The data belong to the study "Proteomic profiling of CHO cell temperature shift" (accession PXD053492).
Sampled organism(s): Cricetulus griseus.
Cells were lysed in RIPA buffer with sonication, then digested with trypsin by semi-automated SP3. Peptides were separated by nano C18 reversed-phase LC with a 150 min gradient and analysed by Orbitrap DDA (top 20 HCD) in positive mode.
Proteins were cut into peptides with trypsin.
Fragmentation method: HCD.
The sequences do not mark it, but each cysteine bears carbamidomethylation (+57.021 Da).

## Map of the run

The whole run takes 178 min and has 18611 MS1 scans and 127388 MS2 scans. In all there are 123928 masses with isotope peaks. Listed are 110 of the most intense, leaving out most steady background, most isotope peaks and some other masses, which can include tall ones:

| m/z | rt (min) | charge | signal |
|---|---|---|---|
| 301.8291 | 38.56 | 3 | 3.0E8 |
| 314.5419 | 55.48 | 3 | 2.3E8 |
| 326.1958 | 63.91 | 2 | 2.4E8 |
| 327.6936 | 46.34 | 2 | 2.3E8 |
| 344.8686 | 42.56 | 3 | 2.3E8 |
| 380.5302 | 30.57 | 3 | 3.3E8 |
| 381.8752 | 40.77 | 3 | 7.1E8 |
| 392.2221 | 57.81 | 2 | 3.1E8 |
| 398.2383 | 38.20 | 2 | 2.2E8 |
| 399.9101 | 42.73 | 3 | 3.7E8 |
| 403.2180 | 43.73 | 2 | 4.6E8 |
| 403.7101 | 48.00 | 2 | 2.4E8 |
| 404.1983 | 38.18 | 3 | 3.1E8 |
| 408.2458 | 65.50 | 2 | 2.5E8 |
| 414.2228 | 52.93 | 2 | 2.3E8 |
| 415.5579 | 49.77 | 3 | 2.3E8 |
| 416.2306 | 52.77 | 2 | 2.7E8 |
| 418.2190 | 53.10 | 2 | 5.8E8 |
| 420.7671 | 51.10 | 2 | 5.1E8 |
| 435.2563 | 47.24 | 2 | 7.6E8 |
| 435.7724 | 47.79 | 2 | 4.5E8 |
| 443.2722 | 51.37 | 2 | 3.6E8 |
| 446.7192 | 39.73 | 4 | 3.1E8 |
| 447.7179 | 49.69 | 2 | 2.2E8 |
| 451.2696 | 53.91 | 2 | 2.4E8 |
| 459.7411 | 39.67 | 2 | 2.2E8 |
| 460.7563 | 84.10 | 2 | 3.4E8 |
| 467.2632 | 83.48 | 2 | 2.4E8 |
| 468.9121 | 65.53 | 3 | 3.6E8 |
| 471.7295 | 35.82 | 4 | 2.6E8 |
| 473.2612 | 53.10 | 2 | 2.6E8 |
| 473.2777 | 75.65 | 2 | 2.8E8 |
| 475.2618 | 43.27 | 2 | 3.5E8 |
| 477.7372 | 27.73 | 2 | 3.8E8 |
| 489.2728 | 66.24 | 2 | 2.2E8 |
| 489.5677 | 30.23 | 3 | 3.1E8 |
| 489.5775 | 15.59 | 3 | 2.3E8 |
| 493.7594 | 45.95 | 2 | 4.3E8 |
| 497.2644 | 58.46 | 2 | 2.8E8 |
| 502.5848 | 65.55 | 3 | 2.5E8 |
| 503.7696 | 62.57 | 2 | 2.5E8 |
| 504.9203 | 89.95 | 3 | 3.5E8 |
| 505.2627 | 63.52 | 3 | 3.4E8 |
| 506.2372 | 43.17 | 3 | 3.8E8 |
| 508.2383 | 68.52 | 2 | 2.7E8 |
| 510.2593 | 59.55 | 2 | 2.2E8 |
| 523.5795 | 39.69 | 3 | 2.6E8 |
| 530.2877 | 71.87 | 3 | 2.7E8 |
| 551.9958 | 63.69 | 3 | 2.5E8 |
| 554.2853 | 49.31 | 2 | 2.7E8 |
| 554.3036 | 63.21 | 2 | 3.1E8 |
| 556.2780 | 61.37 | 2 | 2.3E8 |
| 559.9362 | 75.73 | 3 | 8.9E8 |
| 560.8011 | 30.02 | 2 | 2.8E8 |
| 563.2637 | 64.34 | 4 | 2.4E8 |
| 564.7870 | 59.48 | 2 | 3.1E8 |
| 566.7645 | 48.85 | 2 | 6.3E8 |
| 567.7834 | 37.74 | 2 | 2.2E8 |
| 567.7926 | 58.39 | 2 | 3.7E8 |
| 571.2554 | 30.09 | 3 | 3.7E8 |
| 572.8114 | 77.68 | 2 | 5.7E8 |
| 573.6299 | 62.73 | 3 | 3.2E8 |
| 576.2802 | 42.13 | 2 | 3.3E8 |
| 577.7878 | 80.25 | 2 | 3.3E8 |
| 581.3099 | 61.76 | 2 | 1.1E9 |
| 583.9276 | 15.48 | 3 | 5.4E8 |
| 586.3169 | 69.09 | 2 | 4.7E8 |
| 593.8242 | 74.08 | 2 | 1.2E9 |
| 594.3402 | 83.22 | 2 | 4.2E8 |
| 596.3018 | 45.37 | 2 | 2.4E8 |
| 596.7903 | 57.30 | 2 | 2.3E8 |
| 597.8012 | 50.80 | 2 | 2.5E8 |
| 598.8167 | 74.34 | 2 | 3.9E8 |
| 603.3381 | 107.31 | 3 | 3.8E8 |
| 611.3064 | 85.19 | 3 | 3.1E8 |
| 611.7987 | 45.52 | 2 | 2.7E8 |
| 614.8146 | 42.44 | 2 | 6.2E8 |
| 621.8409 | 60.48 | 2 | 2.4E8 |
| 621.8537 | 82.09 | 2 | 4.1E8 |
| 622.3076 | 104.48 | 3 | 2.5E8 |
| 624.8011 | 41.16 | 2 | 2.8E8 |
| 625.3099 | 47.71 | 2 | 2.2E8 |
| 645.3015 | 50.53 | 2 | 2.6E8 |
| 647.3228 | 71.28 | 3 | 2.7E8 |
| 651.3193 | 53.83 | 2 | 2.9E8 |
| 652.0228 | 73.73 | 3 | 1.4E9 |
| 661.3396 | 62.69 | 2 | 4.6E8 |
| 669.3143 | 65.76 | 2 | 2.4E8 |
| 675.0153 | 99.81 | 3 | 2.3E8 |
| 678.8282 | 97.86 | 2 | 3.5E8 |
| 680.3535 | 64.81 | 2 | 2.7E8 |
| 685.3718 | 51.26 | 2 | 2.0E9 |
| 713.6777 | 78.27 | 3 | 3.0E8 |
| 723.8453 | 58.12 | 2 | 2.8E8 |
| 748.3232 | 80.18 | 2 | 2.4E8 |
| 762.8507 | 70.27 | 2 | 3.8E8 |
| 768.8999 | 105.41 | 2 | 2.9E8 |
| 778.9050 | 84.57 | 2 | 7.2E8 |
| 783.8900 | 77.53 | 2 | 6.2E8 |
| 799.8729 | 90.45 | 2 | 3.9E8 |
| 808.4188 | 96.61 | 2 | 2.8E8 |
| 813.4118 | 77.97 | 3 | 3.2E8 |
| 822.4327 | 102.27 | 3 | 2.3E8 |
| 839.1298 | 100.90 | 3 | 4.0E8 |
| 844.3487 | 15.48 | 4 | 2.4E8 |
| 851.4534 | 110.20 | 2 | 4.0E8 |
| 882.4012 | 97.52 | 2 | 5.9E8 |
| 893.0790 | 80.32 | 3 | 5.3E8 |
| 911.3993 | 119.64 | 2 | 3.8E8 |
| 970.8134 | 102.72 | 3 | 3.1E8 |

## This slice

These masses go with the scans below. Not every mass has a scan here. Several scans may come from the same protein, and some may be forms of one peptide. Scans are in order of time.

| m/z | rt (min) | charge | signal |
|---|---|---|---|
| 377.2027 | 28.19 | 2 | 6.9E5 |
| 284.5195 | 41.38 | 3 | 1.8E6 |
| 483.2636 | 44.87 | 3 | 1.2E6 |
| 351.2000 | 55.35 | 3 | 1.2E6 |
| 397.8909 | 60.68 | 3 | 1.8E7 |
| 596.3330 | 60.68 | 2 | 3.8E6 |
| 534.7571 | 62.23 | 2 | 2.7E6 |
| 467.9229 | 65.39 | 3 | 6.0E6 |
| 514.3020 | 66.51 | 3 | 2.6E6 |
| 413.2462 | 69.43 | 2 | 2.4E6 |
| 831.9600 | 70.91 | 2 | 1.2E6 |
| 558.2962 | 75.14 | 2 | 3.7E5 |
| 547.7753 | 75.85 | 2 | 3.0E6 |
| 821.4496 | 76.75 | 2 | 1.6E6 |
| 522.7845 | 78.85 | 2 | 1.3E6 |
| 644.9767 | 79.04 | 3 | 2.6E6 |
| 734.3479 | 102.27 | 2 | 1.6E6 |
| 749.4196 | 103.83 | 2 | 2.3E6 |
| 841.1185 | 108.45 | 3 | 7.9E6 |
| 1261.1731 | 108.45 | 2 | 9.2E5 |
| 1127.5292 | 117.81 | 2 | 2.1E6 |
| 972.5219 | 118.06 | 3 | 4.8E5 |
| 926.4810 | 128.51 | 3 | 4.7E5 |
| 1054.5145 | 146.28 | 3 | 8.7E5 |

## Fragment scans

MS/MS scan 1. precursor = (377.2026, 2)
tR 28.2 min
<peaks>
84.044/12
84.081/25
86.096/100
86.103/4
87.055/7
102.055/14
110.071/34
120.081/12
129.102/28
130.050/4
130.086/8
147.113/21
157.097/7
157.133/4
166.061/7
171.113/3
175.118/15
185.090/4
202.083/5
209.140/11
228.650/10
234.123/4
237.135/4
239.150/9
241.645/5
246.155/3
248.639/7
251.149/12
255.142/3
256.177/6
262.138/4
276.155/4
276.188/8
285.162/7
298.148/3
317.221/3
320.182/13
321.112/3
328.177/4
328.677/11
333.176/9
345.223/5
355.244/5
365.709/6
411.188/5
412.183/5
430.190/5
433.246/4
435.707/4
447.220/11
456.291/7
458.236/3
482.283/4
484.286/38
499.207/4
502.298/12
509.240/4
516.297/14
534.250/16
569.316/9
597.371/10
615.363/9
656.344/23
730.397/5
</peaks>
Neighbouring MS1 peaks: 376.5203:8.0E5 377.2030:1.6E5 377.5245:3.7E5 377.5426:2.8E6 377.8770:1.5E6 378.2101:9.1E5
Peaks accounted for: y1 = 175.118, y2 = 246.155, y3 = 345.223, y4 = 482.283, y4^2 = 241.645, y5 = 569.316, y5^2 = 285.162, y6 = 656.344, y6^2 = 328.677, b2 = 185.090, y5-H2O^2 = 276.155, a2 = 157.097, imm H = 110.071
First choice: PSSHVAR (0.99)

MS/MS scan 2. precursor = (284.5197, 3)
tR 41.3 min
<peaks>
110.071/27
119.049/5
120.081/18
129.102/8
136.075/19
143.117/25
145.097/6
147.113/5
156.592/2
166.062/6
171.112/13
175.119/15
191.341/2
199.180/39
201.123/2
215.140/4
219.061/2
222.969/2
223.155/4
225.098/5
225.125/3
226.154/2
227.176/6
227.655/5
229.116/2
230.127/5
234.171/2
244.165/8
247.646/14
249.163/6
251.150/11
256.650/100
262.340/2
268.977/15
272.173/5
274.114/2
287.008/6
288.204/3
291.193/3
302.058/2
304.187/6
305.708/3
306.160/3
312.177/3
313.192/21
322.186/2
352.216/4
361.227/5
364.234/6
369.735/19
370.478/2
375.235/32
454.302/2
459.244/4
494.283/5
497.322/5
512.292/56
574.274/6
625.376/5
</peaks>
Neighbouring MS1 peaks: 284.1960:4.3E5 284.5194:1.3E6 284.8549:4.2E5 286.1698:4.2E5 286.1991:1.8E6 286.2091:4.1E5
Peaks accounted for: y1 = 175.119, y2 = 288.204, y3 = 375.235, y4 = 512.292, y4^2 = 256.650, y5 = 625.376, y5^2 = 313.192, y6^2 = 369.735, b2 = 227.176, y4-H2O = 494.283, y4-H2O^2 = 247.646, y5-H2O^2 = 304.187, a2 = 199.180, internal-SL = 201.123, internal-IH-CO = 223.155, internal-HS = 225.098, internal-IH = 251.150, internal-LIH = 364.234, imm H = 110.071
First choice: ILIHSLR (0.50) or ILLHSLR (0.50)

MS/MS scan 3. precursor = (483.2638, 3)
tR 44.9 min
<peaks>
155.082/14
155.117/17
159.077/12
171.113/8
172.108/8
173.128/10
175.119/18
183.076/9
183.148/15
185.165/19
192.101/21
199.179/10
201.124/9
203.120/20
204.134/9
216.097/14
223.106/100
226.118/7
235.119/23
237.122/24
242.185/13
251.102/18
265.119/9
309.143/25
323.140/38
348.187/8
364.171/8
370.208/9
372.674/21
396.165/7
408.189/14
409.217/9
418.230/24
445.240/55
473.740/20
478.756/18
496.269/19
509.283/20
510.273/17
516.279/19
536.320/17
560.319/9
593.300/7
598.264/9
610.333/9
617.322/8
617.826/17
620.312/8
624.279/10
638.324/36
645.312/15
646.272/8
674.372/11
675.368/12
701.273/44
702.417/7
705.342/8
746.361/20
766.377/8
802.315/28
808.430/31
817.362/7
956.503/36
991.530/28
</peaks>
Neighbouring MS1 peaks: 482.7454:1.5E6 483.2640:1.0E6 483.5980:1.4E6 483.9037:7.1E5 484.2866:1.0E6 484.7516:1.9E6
Peaks accounted for: y3 = 348.187, y4 = 445.240, y5 = 516.279, y7 = 746.361, y9 = 956.503, y9^2 = 478.756, b2 = 251.102, b6 = 702.417, a2 = 223.106
First choice: SYLKPITEAPSNK (0.99)

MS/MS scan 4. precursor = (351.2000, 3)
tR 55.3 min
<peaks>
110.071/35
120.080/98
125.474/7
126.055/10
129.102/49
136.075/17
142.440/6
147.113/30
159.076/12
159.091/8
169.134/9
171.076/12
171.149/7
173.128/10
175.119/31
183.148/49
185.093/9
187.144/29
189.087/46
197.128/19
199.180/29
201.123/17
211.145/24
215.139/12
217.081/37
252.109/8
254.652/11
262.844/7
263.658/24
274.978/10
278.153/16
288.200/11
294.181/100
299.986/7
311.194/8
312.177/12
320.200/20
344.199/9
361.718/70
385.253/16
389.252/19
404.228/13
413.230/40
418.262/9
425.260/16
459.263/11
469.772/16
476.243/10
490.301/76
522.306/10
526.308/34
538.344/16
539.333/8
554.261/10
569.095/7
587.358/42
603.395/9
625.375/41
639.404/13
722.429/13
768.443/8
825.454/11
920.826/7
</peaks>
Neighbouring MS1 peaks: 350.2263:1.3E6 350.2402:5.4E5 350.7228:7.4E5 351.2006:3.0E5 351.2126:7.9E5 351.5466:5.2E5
Peaks accounted for: y1 = 175.119, y2 = 312.177, y3 = 425.260, y4 = 538.344, y5 = 625.375, y6 = 722.429, y6^2 = 361.718, y7^2 = 418.262, b2 = 217.081, a2 = 189.087, imm H = 110.071
First choice: SELPSLIHR (0.99)

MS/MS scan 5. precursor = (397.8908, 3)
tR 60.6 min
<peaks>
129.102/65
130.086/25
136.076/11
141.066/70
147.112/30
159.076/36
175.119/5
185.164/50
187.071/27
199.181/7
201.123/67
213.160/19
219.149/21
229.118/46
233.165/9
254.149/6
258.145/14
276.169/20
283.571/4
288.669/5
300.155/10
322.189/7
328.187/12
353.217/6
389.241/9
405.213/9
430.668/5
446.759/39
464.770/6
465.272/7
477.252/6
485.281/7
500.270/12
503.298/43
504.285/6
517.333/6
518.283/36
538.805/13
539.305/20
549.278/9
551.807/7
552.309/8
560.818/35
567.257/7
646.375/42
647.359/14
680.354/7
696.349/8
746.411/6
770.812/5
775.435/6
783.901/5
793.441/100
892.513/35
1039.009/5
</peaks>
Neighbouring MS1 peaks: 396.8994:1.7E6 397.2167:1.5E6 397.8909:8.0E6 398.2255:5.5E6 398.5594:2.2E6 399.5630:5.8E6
Peaks accounted for: y1 = 147.112, y3 = 389.241, y4 = 518.283, y5 = 646.375, y6 = 793.441, y7 = 892.513, y7^2 = 446.759, y8^2 = 503.298, y9^2 = 560.818, b2 = 187.071, b3 = 300.155, y1-H2O = 129.102, y1-NH3 = 130.086, y2-H2O = 258.145, y4-H2O = 500.270, y6-H2O = 775.435, y9-H2O^2 = 551.807, a2 = 159.076, internal-LV-CO = 185.164, internal-DL-CO = 201.123, internal-LV = 213.160, internal-DL = 229.118, internal-FK = 276.169, internal-DLV = 328.187, internal-FKE = 405.213, y9-H2O^2 13C = 552.309
First choice: ADLVFKEIEK (0.99)

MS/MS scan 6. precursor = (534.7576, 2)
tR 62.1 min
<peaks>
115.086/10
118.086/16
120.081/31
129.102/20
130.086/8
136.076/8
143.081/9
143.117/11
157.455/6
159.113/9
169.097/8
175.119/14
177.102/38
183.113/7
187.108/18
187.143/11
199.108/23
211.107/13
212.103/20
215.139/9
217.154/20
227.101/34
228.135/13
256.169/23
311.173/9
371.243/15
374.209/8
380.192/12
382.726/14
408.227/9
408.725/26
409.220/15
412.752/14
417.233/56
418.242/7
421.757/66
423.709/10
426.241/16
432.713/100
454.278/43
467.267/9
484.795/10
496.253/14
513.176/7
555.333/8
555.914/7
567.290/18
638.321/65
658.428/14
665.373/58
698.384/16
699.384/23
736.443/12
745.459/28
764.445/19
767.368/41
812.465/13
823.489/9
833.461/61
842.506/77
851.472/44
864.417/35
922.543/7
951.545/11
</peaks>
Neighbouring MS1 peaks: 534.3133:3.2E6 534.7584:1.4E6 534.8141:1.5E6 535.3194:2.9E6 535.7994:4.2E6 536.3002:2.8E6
Peaks accounted for: y1 = 175.119, y3 = 409.220, y4 = 496.253, y5 = 567.290, y6 = 638.321, y7 = 767.368, y8 = 864.417, y8^2 = 432.713, y8-H2O^2 = 423.709, a2 = 177.102, imm F = 120.081
First choice: GFPEAASSFR (0.99)

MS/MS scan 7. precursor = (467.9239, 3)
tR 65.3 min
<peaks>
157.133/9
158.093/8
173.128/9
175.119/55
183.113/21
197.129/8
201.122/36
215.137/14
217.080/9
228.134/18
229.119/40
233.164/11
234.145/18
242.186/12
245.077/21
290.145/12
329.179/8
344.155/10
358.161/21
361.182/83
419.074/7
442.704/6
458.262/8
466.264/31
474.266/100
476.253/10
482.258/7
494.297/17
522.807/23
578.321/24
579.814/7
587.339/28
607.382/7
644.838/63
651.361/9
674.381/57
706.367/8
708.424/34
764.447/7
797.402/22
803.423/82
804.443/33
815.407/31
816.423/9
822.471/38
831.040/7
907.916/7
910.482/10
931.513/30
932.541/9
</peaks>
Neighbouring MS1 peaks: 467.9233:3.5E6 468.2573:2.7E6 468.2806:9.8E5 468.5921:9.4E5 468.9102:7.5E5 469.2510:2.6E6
Peaks accounted for: y1 = 175.119, y2 = 290.145, y3 = 361.182, y4 = 474.266, y6 = 674.381, y7 = 803.423, y8 = 931.513, y8^2 = 466.264, y9^2 = 522.807, y11^2 = 644.838, b2 = 229.119, b3 = 358.161, b7 = 815.407, y1-NH3 = 158.093, y3-NH3 = 344.155, y6-NH3^2 = 329.179, y10-H2O^2 = 578.321, b7-H2O = 797.402, b8-H2O = 910.482, a2 = 201.122, internal-ES = 217.080, internal-LK = 242.186, internal-DE = 245.077, internal-LKES = 458.262
First choice: LDELKESILADR (0.99)
Apparently also in the isolation window: INTIFISK [z=2] - b2 = 228.134, y2 = 234.145, y4 = 494.297, y5 = 607.382, y6 = 708.424, y7 = 822.471

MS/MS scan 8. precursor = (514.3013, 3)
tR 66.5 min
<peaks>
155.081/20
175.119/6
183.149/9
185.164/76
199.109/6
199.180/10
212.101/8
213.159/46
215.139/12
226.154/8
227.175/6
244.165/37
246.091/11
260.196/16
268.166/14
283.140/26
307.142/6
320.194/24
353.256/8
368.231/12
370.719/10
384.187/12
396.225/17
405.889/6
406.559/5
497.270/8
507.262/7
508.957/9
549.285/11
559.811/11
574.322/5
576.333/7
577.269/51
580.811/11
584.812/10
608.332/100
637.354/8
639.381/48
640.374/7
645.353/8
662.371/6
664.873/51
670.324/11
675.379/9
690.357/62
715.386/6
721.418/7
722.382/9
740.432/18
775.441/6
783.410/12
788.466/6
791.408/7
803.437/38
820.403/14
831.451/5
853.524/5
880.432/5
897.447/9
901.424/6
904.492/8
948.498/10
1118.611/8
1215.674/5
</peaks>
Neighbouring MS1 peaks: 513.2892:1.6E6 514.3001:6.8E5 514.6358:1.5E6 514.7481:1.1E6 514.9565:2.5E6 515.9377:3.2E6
Peaks accounted for: y2 = 260.196, y5 = 576.333, y7 = 820.403, y8 = 948.498, y10 = 1118.611, y10^2 = 559.811, y11^2 = 608.332, y11^3 = 405.889, y12^2 = 664.873, y13^2 = 721.418, b2 = 213.159, a2 = 185.164, internal-LPG = 268.166
First choice: VILPGLKEDSQTLK (0.99)
Apparently also in the isolation window: QRYEILTPNAIPK [z=3] - y2 = 244.165, b4 = 577.269, y6 = 639.381, b5 = 690.357, y7 = 740.432, b6 = 803.437, b7 = 904.492

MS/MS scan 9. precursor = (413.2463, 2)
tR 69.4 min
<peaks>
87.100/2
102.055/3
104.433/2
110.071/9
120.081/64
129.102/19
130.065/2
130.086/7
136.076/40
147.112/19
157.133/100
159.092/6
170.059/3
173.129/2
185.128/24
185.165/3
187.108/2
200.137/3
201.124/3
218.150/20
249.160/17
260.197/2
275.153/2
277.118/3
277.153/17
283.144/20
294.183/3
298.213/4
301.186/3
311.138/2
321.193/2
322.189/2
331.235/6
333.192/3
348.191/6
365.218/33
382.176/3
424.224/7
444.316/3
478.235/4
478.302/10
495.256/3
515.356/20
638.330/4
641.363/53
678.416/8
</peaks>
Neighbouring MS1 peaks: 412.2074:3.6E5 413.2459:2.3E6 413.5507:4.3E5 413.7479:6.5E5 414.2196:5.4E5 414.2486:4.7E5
Peaks accounted for: y1 = 147.112, y2 = 218.150, y3 = 331.235, y4 = 444.316, y5 = 515.356, y6 = 678.416, b2 = 311.138, b3 = 382.176, b4 = 495.256, y1-H2O = 129.102, y1-NH3 = 130.086, y2-H2O = 200.137, y2-NH3 = 201.124, a2 = 283.144, internal-ALL = 298.213, internal-YAL = 348.191, imm F = 120.081, imm Y = 136.076
First choice: FYALLAK (0.99)

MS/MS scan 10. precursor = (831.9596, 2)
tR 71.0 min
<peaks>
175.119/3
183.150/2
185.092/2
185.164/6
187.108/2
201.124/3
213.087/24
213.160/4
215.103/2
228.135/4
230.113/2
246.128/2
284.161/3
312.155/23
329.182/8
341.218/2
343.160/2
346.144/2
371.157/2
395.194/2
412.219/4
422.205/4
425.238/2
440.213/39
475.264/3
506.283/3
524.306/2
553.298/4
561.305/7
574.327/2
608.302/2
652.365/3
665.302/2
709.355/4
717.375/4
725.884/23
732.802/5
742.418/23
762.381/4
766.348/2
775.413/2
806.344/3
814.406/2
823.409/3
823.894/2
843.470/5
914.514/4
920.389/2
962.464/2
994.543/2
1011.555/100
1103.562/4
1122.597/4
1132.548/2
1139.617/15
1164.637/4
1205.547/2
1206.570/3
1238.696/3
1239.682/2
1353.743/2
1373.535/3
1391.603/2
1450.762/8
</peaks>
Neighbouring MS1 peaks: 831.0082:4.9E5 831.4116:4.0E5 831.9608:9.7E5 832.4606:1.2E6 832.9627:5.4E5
Peaks accounted for: y1 = 175.119, y4 = 475.264, y5 = 574.327, y7 = 742.418, y8 = 843.470, y9 = 914.514, y10 = 1011.555, y10^2 = 506.283, y11 = 1139.617, y12 = 1238.696, y14 = 1450.762, y14^2 = 725.884, y15^2 = 775.413, b2 = 213.160, b4 = 425.238, b5 = 524.306, b6 = 652.365, y10-NH3 = 994.543, y11-NH3 = 1122.597, y11-H2O^2 = 561.305, y14-NH3^2 = 717.375, a2 = 185.164, internal-PD-CO = 185.092, internal-VS = 187.108, internal-PD = 213.087, internal-DV = 215.103, internal-VQ = 228.135, internal-VPD = 312.155, internal-DVQ = 343.160, internal-PDVQ = 440.213, internal-PDVQPA = 608.302
First choice: LVPDVQPATPAVSNVR (0.99)

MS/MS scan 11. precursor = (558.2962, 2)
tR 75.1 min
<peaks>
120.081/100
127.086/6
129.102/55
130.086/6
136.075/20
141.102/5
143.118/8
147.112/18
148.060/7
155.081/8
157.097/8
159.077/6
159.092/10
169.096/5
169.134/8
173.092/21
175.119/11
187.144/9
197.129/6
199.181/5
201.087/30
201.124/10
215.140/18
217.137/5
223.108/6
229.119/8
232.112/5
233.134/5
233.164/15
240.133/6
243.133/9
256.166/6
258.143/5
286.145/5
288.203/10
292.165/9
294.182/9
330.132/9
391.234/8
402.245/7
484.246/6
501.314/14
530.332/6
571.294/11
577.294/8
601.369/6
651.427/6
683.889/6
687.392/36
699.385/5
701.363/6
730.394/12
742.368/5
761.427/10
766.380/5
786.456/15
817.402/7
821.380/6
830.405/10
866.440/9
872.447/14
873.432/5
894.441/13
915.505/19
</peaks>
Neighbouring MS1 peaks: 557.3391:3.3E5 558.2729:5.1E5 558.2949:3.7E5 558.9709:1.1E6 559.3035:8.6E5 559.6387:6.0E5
Peaks accounted for: y1 = 175.119, y2 = 288.203, y3 = 402.245, y4 = 501.314, y5 = 687.392, y6 = 786.456, y7 = 915.505, b2 = 201.087, b3 = 330.132, a2 = 173.092, imm W = 159.092
First choice: AEEVWVNLR (0.99)

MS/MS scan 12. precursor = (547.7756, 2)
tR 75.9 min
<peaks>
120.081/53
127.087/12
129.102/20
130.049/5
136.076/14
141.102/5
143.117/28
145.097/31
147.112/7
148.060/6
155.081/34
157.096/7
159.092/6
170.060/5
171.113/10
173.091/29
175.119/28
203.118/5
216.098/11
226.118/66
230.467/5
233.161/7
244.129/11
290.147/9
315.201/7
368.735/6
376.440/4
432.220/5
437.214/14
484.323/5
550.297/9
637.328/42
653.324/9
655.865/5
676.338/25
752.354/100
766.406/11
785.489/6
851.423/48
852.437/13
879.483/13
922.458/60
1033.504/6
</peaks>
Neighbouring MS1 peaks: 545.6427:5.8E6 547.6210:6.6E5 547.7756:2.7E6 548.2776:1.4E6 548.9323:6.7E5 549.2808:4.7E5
Peaks accounted for: y1 = 175.119, y2 = 290.147, y3 = 437.214, y4 = 550.297, y5 = 637.328, y6 = 752.354, y7 = 851.423, y8 = 922.458, b2 = 173.091, b3 = 244.129, b2-H2O = 155.081, b3-H2O = 226.118, a2 = 145.097, internal-AV-CO = 143.117, internal-AV = 171.113, imm F = 120.081
First choice: ATAVDSLFDR (0.99)

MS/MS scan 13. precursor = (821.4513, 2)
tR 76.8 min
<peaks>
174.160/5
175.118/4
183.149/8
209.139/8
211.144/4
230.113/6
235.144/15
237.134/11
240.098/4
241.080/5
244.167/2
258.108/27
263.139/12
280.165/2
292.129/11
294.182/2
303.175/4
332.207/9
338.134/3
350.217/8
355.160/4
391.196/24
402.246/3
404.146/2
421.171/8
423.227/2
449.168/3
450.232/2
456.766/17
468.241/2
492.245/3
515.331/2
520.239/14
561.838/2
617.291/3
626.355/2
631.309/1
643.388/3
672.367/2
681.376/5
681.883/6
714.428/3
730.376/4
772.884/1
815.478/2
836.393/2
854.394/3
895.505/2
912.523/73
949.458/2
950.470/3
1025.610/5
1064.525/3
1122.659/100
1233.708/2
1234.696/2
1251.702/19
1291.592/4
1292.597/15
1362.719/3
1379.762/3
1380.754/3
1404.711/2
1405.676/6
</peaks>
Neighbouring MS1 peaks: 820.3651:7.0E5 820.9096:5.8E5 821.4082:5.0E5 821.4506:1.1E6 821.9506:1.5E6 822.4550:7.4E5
Peaks accounted for: y1 = 175.118, y2 = 303.175, y3 = 402.246, y4 = 515.331, y5 = 643.388, y6 = 714.428, y7 = 815.478, y8 = 912.523, y8^2 = 456.766, y9 = 1025.610, y10 = 1122.659, y10^2 = 561.838, y11 = 1251.702, y11^2 = 626.355, y12 = 1379.762, b2 = 263.139, b3 = 391.196, b4 = 520.239, b5 = 617.291, b6 = 730.376, y8-NH3 = 895.505, y12-H2O^2 = 681.376, a2 = 235.144, a4 = 492.245, internal-PI-CO = 183.149, internal-PI = 211.144, internal-QE-CO = 230.113, internal-QE-H2O = 240.098, internal-QE = 258.108, internal-YQ = 292.129, internal-QEP = 355.160, internal-YQE = 421.171, internal-QEPI = 468.241, y12-H2O^2 13C = 681.883, y12 13C = 1380.754
First choice: VYQEPIPTAQLVQR (0.99)

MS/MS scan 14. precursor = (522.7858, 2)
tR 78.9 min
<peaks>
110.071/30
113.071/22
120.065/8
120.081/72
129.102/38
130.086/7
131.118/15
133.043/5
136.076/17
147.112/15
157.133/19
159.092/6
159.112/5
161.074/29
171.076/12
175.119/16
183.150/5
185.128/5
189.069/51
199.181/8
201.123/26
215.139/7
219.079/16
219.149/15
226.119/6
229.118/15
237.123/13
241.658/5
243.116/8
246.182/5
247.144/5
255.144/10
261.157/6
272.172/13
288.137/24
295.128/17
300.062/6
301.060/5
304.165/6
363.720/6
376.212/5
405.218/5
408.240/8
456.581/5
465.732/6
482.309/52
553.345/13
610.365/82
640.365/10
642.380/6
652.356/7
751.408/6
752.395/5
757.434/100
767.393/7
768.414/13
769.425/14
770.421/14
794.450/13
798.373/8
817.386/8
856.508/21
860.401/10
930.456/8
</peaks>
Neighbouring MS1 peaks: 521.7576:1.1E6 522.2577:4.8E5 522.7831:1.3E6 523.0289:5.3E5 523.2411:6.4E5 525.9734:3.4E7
Peaks accounted for: y1 = 175.119, y2 = 272.172, y4 = 482.309, y5 = 553.345, y6 = 610.365, y7 = 757.434, y8 = 856.508, b2 = 189.069, b3 = 288.137, y2-NH3 = 255.144, a2 = 161.074, internal-VF-CO = 219.149, internal-GAP = 226.119, internal-VF = 247.144, internal-VFG = 304.165, imm F = 120.081
First choice: GMVFGAPIPR (0.99)

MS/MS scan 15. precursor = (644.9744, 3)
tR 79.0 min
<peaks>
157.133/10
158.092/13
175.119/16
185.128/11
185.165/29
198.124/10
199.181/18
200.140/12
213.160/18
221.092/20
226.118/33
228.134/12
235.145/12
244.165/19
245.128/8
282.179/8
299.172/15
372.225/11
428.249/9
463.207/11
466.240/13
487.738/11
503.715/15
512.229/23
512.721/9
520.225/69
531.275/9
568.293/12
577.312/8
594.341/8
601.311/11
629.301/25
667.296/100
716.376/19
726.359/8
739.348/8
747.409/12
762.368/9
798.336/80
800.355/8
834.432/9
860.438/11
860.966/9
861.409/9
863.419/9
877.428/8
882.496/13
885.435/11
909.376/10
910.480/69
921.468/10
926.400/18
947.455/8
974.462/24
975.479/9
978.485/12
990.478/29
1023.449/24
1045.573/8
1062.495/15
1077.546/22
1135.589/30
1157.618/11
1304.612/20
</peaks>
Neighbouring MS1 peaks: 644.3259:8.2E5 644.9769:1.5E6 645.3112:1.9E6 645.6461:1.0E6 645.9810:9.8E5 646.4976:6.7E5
Peaks accounted for: y1 = 175.119, y4 = 463.207, y5 = 520.225, y6 = 667.296, y7 = 798.336, y8 = 926.400, y9 = 1023.449, y9^2 = 512.229, y12 = 1304.612, y17^2 = 885.435, b2 = 221.092, b6 = 629.301, b7 = 726.359, b9 = 910.480, b11 = 1135.589, b11^2 = 568.293, y1-NH3 = 158.092, y8-NH3 = 909.376, y9-NH3^2 = 503.715, a6 = 601.311, internal-LA-CO = 157.133, internal-LA = 185.128, internal-PQ-CO = 198.124, internal-PQ = 226.118, internal-PLA = 282.179
First choice: YGLSAHPLAPQMFGCAGR (0.99)

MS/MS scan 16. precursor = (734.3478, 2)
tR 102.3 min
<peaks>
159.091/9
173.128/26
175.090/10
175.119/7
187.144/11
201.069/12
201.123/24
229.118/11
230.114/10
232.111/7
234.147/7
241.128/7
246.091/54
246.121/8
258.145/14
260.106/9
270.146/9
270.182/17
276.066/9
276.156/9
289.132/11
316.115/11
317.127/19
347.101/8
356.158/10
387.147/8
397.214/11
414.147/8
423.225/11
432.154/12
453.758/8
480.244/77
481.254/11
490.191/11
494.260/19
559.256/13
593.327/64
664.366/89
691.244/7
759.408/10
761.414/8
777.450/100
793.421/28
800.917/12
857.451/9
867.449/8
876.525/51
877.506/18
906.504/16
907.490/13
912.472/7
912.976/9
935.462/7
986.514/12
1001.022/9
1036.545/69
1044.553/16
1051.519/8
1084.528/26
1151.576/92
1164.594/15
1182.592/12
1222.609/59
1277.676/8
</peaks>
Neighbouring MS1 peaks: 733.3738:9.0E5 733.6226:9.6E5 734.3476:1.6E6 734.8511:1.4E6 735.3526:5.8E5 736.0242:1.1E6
Peaks accounted for: y2 = 276.156, y3 = 423.225, y4 = 480.244, y5 = 593.327, y6 = 664.366, y7 = 777.450, y8 = 876.525, y9 = 1036.545, y10 = 1151.576, y11 = 1222.609, b3 = 246.091, b4 = 317.127, b5 = 432.154, b7 = 691.244, y2-H2O = 258.145, b5-H2O = 414.147, a4 = 289.132, internal-CV-CO = 232.111, internal-CV = 260.106, internal-DC = 276.066, internal-ADC = 347.101
First choice: GGMADCVLALGFEK (0.99)
Apparently also in the isolation window: LSSSIIHEIDSILGNKPYSK [z=3] - b2 = 201.123, y2 = 234.147, y4 = 494.260, y7 = 793.421, y8 = 906.504, b11 = 1182.592

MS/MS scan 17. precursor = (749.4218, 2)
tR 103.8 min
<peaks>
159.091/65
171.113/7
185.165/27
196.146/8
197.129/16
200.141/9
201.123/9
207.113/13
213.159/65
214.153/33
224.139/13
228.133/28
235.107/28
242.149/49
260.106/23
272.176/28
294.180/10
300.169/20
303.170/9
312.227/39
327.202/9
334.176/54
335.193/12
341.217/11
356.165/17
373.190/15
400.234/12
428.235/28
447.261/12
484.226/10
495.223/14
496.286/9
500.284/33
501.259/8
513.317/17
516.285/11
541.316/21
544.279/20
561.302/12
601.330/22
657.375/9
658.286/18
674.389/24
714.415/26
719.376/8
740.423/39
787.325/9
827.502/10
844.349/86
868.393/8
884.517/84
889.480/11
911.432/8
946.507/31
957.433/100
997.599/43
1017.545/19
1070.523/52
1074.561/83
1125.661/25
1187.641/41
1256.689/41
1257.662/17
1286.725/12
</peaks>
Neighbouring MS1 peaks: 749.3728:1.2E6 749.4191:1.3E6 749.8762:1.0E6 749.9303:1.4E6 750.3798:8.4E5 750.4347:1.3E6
Peaks accounted for: y4 = 500.284, y5 = 601.330, y6 = 714.415, y7 = 827.502, y8 = 884.517, y9 = 997.599, y10 = 1125.661, y11 = 1256.689, b2 = 242.149, b3 = 373.190, b2-H2O = 224.139, b3-NH3 = 356.165, b4-NH3 = 484.226, a2 = 214.153, precursor-H2O^2 = 740.423
First choice: QLMQLGLLTPVER (0.99)
Apparently also in the isolation window: GALWILGEYCSTK [z=2] - y3 = 335.193, y4 = 495.223, b5 = 541.316, y5 = 658.286, y6 = 787.325, y7 = 844.349, y8 = 957.433, y9 = 1070.523

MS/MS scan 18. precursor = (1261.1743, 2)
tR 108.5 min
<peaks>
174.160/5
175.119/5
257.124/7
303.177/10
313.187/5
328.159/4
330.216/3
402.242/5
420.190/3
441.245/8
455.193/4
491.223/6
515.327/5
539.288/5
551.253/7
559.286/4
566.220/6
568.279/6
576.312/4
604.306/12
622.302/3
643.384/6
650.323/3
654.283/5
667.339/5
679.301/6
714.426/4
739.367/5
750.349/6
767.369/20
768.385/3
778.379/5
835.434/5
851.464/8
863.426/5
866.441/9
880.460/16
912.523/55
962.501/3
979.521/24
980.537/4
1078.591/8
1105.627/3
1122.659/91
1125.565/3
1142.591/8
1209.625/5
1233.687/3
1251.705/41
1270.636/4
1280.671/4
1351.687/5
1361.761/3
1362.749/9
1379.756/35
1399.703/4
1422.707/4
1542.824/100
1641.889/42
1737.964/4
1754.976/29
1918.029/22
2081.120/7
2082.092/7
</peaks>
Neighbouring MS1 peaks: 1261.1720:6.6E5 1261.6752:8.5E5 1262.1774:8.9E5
Relative to scan 13, this peptide measures about 879.45 Da heavier. The peaks in common include that scan's y3, y4, y5, y6, y8, y10, y11 and y12. Moved by the same mass: scan 13's b2 to 1142.591 (b9 here), b3 to 1270.636 (b10 here), b4 to 1399.703 (b11 here).
Peaks accounted for: y1 = 175.119, y2 = 303.177, y3 = 402.242, y4 = 515.327, y5 = 643.384, y6 = 714.426, y8 = 912.523, y10 = 1122.659, y11 = 1251.705, y12 = 1379.756, y13 = 1542.824, y14 = 1641.889, y15 = 1754.976, y16 = 1918.029, y17 = 2081.120, b3 = 313.187, b4 = 441.245, b5 = 604.306, b6 = 767.369, b7 = 880.460, b8 = 979.521, b9 = 1142.591, b10 = 1270.636, b11 = 1399.703, y10-NH3 = 1105.627, y11-H2O = 1233.687, y12-H2O = 1361.761, y12-NH3 = 1362.749, y15-NH3 = 1737.964, b6-NH3 = 750.349, b7-NH3 = 863.426, b8-NH3 = 962.501, b9-NH3 = 1125.565, a5 = 576.312, internal-QQ = 257.124, internal-AQQ = 328.159, internal-QQY = 420.190, internal-QYY = 455.193, internal-AQQY = 491.223, internal-YYLV = 539.288, internal-QYYL = 568.279
First choice: LAQQYYLVYQEPIPTAQLVQR (0.99)

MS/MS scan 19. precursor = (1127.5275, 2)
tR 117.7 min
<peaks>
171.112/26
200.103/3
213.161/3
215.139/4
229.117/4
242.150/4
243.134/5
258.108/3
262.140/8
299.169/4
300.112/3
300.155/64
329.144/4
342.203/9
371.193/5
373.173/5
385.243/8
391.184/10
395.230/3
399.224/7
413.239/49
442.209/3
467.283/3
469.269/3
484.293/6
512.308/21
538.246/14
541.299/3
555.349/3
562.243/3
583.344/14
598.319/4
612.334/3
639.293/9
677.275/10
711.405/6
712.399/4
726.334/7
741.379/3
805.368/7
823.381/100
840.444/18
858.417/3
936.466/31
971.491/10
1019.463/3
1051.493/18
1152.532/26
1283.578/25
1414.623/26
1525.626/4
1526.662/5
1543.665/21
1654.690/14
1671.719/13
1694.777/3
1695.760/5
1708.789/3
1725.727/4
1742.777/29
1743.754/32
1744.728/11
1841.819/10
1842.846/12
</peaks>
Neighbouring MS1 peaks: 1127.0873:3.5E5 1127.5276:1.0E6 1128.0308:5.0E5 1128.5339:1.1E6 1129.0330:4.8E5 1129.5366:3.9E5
Peaks accounted for: y2 = 262.140, y3 = 391.184, y4 = 538.246, y5 = 639.293, y6 = 726.334, y7 = 823.381, y8 = 936.466, y9 = 1051.493, y10 = 1152.532, y11 = 1283.578, y12 = 1414.623, y13 = 1543.665, y14 = 1671.719, y15 = 1742.777, y16 = 1841.819, b2 = 171.112, b3 = 300.155, b4 = 413.239, b5 = 512.308, b6 = 583.344, b7 = 711.405, b8 = 840.444, b9 = 971.491, y3-H2O = 373.173, y7-H2O = 805.368, y14-NH3 = 1654.690, y15-NH3 = 1725.727, b4-H2O = 395.230, a4 = 385.243, a6 = 555.349, internal-AQ = 200.103, internal-IV = 213.161, internal-EI-CO = 215.139, internal-VE = 229.117, internal-EI = 243.134, internal-QE = 258.108, internal-VAQ = 299.169, internal-AQE = 329.144, internal-VEI = 342.203, internal-LPST = 399.224, internal-PSTFED = 677.275
First choice: AVEIVAQEMMTDLPSTFEDK (0.99)

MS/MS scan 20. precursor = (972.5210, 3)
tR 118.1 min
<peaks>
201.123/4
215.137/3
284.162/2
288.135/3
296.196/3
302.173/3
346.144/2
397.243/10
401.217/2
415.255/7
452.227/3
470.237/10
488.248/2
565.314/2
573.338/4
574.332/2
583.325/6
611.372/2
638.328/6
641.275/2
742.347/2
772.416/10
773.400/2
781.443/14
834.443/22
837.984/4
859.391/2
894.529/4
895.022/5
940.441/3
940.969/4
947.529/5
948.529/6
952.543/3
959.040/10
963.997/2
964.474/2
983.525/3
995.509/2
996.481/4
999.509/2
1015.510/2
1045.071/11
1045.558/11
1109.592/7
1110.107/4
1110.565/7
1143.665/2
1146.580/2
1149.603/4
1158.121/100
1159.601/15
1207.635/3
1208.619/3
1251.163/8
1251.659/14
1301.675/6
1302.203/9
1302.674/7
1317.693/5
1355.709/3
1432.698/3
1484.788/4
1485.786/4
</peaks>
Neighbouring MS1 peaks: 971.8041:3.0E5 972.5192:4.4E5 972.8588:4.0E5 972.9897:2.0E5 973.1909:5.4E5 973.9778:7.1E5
Peaks accounted for: y10 = 952.543, y12^2 = 611.372, y15^2 = 781.443, y16^2 = 837.984, y17^2 = 894.529, y18^2 = 959.040, y20^2 = 1045.071, y21^2 = 1109.592, y22^2 = 1158.121, y23^2 = 1251.163, y24^2 = 1301.675, b2 = 201.123, b4 = 415.255, y22-NH3^2 = 1149.603, b3-H2O = 296.196, b4-H2O = 397.243, b5-H2O = 583.325, internal-IT = 215.137, internal-TW = 288.135, internal-ITW = 401.217, internal-SITW = 488.248, internal-PEGDEL = 641.275, y23^2 13C = 1251.659
First choice: LSITWPEGDELLPNEIRPAGTPIGALR (0.90)

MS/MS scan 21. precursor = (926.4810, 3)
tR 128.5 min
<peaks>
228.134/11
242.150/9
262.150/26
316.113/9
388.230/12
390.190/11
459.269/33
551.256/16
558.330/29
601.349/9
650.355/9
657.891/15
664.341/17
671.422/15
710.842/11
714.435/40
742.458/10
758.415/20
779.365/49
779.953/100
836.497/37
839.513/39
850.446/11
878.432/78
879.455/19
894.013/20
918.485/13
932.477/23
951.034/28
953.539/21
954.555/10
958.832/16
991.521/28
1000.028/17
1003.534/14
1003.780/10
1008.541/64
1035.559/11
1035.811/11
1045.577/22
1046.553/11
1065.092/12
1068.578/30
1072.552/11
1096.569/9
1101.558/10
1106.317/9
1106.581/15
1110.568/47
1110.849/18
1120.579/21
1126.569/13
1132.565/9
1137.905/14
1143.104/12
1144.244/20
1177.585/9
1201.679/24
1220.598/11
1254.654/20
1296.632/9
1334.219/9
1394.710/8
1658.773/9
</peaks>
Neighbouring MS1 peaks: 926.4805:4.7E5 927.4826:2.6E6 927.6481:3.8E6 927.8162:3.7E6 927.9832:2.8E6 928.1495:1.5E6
Peaks accounted for: y3 = 388.230, y4 = 459.269, y5 = 558.330, y6 = 671.422, y7 = 742.458, y8 = 839.513, y9 = 953.539, y10 = 1068.578, y11 = 1254.654, b2 = 242.150, b6-NH3 = 650.355
First choice: QLQSPLIVQLCDQWDNPALVANVR (0.90)

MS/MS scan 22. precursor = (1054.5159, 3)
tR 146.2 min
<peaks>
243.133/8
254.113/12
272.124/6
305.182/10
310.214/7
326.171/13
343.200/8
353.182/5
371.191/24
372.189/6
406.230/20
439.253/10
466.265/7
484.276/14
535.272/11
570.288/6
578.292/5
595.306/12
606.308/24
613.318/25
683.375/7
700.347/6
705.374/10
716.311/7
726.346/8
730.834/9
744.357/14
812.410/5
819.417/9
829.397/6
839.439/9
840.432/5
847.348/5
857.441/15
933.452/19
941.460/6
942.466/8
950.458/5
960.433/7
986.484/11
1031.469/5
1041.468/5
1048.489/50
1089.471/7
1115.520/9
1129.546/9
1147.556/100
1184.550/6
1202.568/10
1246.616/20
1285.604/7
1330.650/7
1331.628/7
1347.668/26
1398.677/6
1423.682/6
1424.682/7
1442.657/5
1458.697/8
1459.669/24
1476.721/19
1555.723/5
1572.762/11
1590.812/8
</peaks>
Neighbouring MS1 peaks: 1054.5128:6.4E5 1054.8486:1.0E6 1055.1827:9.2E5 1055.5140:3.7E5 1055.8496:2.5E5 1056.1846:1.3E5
Peaks accounted for: y3 = 305.182, y4 = 406.230, y5 = 535.272, y6 = 606.308, y7 = 705.374, y8 = 819.417, y9 = 933.452, y10 = 1048.489, y11 = 1147.556, y12 = 1246.616, y13 = 1347.668, y14 = 1476.721, b3 = 272.124, b4 = 371.191, b5 = 484.276, b6 = 613.318, b7 = 744.357, b8 = 857.441, b9 = 986.484, b10 = 1115.520, b11 = 1202.568, b13 = 1459.669, b14 = 1572.762, y10-NH3 = 1031.469, y11-H2O = 1129.546, y13-NH3 = 1330.650, y14-H2O = 1458.697, b3-H2O = 254.113, b4-H2O = 353.182, b5-H2O = 466.265, b6-H2O = 595.306, b7-H2O = 726.346, b8-H2O = 839.439, b11-H2O = 1184.550, b13-NH3 = 1442.657, b14-NH3 = 1555.723, a4 = 343.200, internal-LE = 243.133, internal-PVL = 310.214, internal-PVLE = 439.253, internal-PVLEML = 683.375
First choice: SSPVLEMLEESQELLETVVDNNVAETSAK (0.99)

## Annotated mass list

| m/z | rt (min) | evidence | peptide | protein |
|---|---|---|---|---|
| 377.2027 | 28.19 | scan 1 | PSSHVAR | Smchd1 |
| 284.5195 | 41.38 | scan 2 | ILIHSLR (I or L uncertain) | Dennd4c |
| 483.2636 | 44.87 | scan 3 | SYLKPITEAPSNK | Dennd4c |
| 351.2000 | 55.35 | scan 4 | SELPSLIHR | ERCC4 |
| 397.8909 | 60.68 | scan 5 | ADLVFKEIEK | Scp2 |
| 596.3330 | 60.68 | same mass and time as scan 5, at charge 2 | ADLVFKEIEK | Scp2 |
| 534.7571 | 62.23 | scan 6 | GFPEAASSFR | Scp2 |
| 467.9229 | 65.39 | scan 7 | LDELKESILADR | Psmd10 |
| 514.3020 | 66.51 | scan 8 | VILPGLKEDSQTLK | Smchd1 |
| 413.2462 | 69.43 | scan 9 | FYALLAK | Dennd4c |
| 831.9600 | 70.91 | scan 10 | LVPDVQPATPAVSNVR | Smchd1 |
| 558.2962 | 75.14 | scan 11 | AEEVWVNLR | ERCC4 |
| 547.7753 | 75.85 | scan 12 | ATAVDSLFDR | Dennd4c |
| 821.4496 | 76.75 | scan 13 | VYQEPIPTAQLVQR | Psma2 |
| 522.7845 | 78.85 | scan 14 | GMVFGAPIPR | Smchd1 |
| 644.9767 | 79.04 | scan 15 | YGLSAHPLAPQMFGCAGR | Scp2 |
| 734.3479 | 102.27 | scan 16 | GGMADCVLALGFEK | Scp2 |
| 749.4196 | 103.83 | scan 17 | QLMQLGLLTPVER | Dennd4c |
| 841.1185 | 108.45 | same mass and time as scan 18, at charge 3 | LAQQYYLVYQEPIPTAQLVQR | Psma2 |
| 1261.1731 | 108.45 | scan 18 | LAQQYYLVYQEPIPTAQLVQR | Psma2 |
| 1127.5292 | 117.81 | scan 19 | AVEIVAQEMMTDLPSTFEDK | Scp2 |
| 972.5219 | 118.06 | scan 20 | LSITWPEGDELLPNEIRPAGTPIGALR | Smchd1 |
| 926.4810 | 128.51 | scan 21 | QLQSPLIVQLCDQWDNPALVANVR | Smchd1 |
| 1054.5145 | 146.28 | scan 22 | SSPVLEMLEESQELLETVVDNNVAETSAK | Dennd4c |

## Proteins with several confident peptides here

- Scans 1, 8, 10, 14, 20 and 21: 6 peptides of Structural maintenance of chromosomes flexible hinge domain-containing protein 1 (Smchd1, A0A9J7F898). These scans cover residues 690-716, 903-916, 1029-1035, 1273-1296, 1488-1503 and 1885-1894 of its 2003 residues.
- Scans 2, 3, 9, 12, 17 and 22: 6 peptides of DENN domain-containing protein 4C isoform X3 (Dennd4c, A0A9J7FFS4). These scans cover residues 287-299, 417-423, 578-600, 614-620 and 1173-1201 of its 1960 residues.
- Scans 4 and 11: 2 peptides of DNA repair endonuclease XPF (ERCC4, Q9QYM7). These scans cover residues 443-451 and 690-698 of its 913 residues.
- Scans 5, 6, 15, 16 and 19: 5 peptides of Sterol carrier protein 2 (Scp2, G3GW11). These scans cover residues 110-123, 151-168, 251-270, 406-415 and 433-442 of its 547 residues.
- Scans 13 and 18: 2 peptides of Proteasome subunit alpha type (Psma2, G3HSF3). These scans cover residues 93-113 of its 234 residues.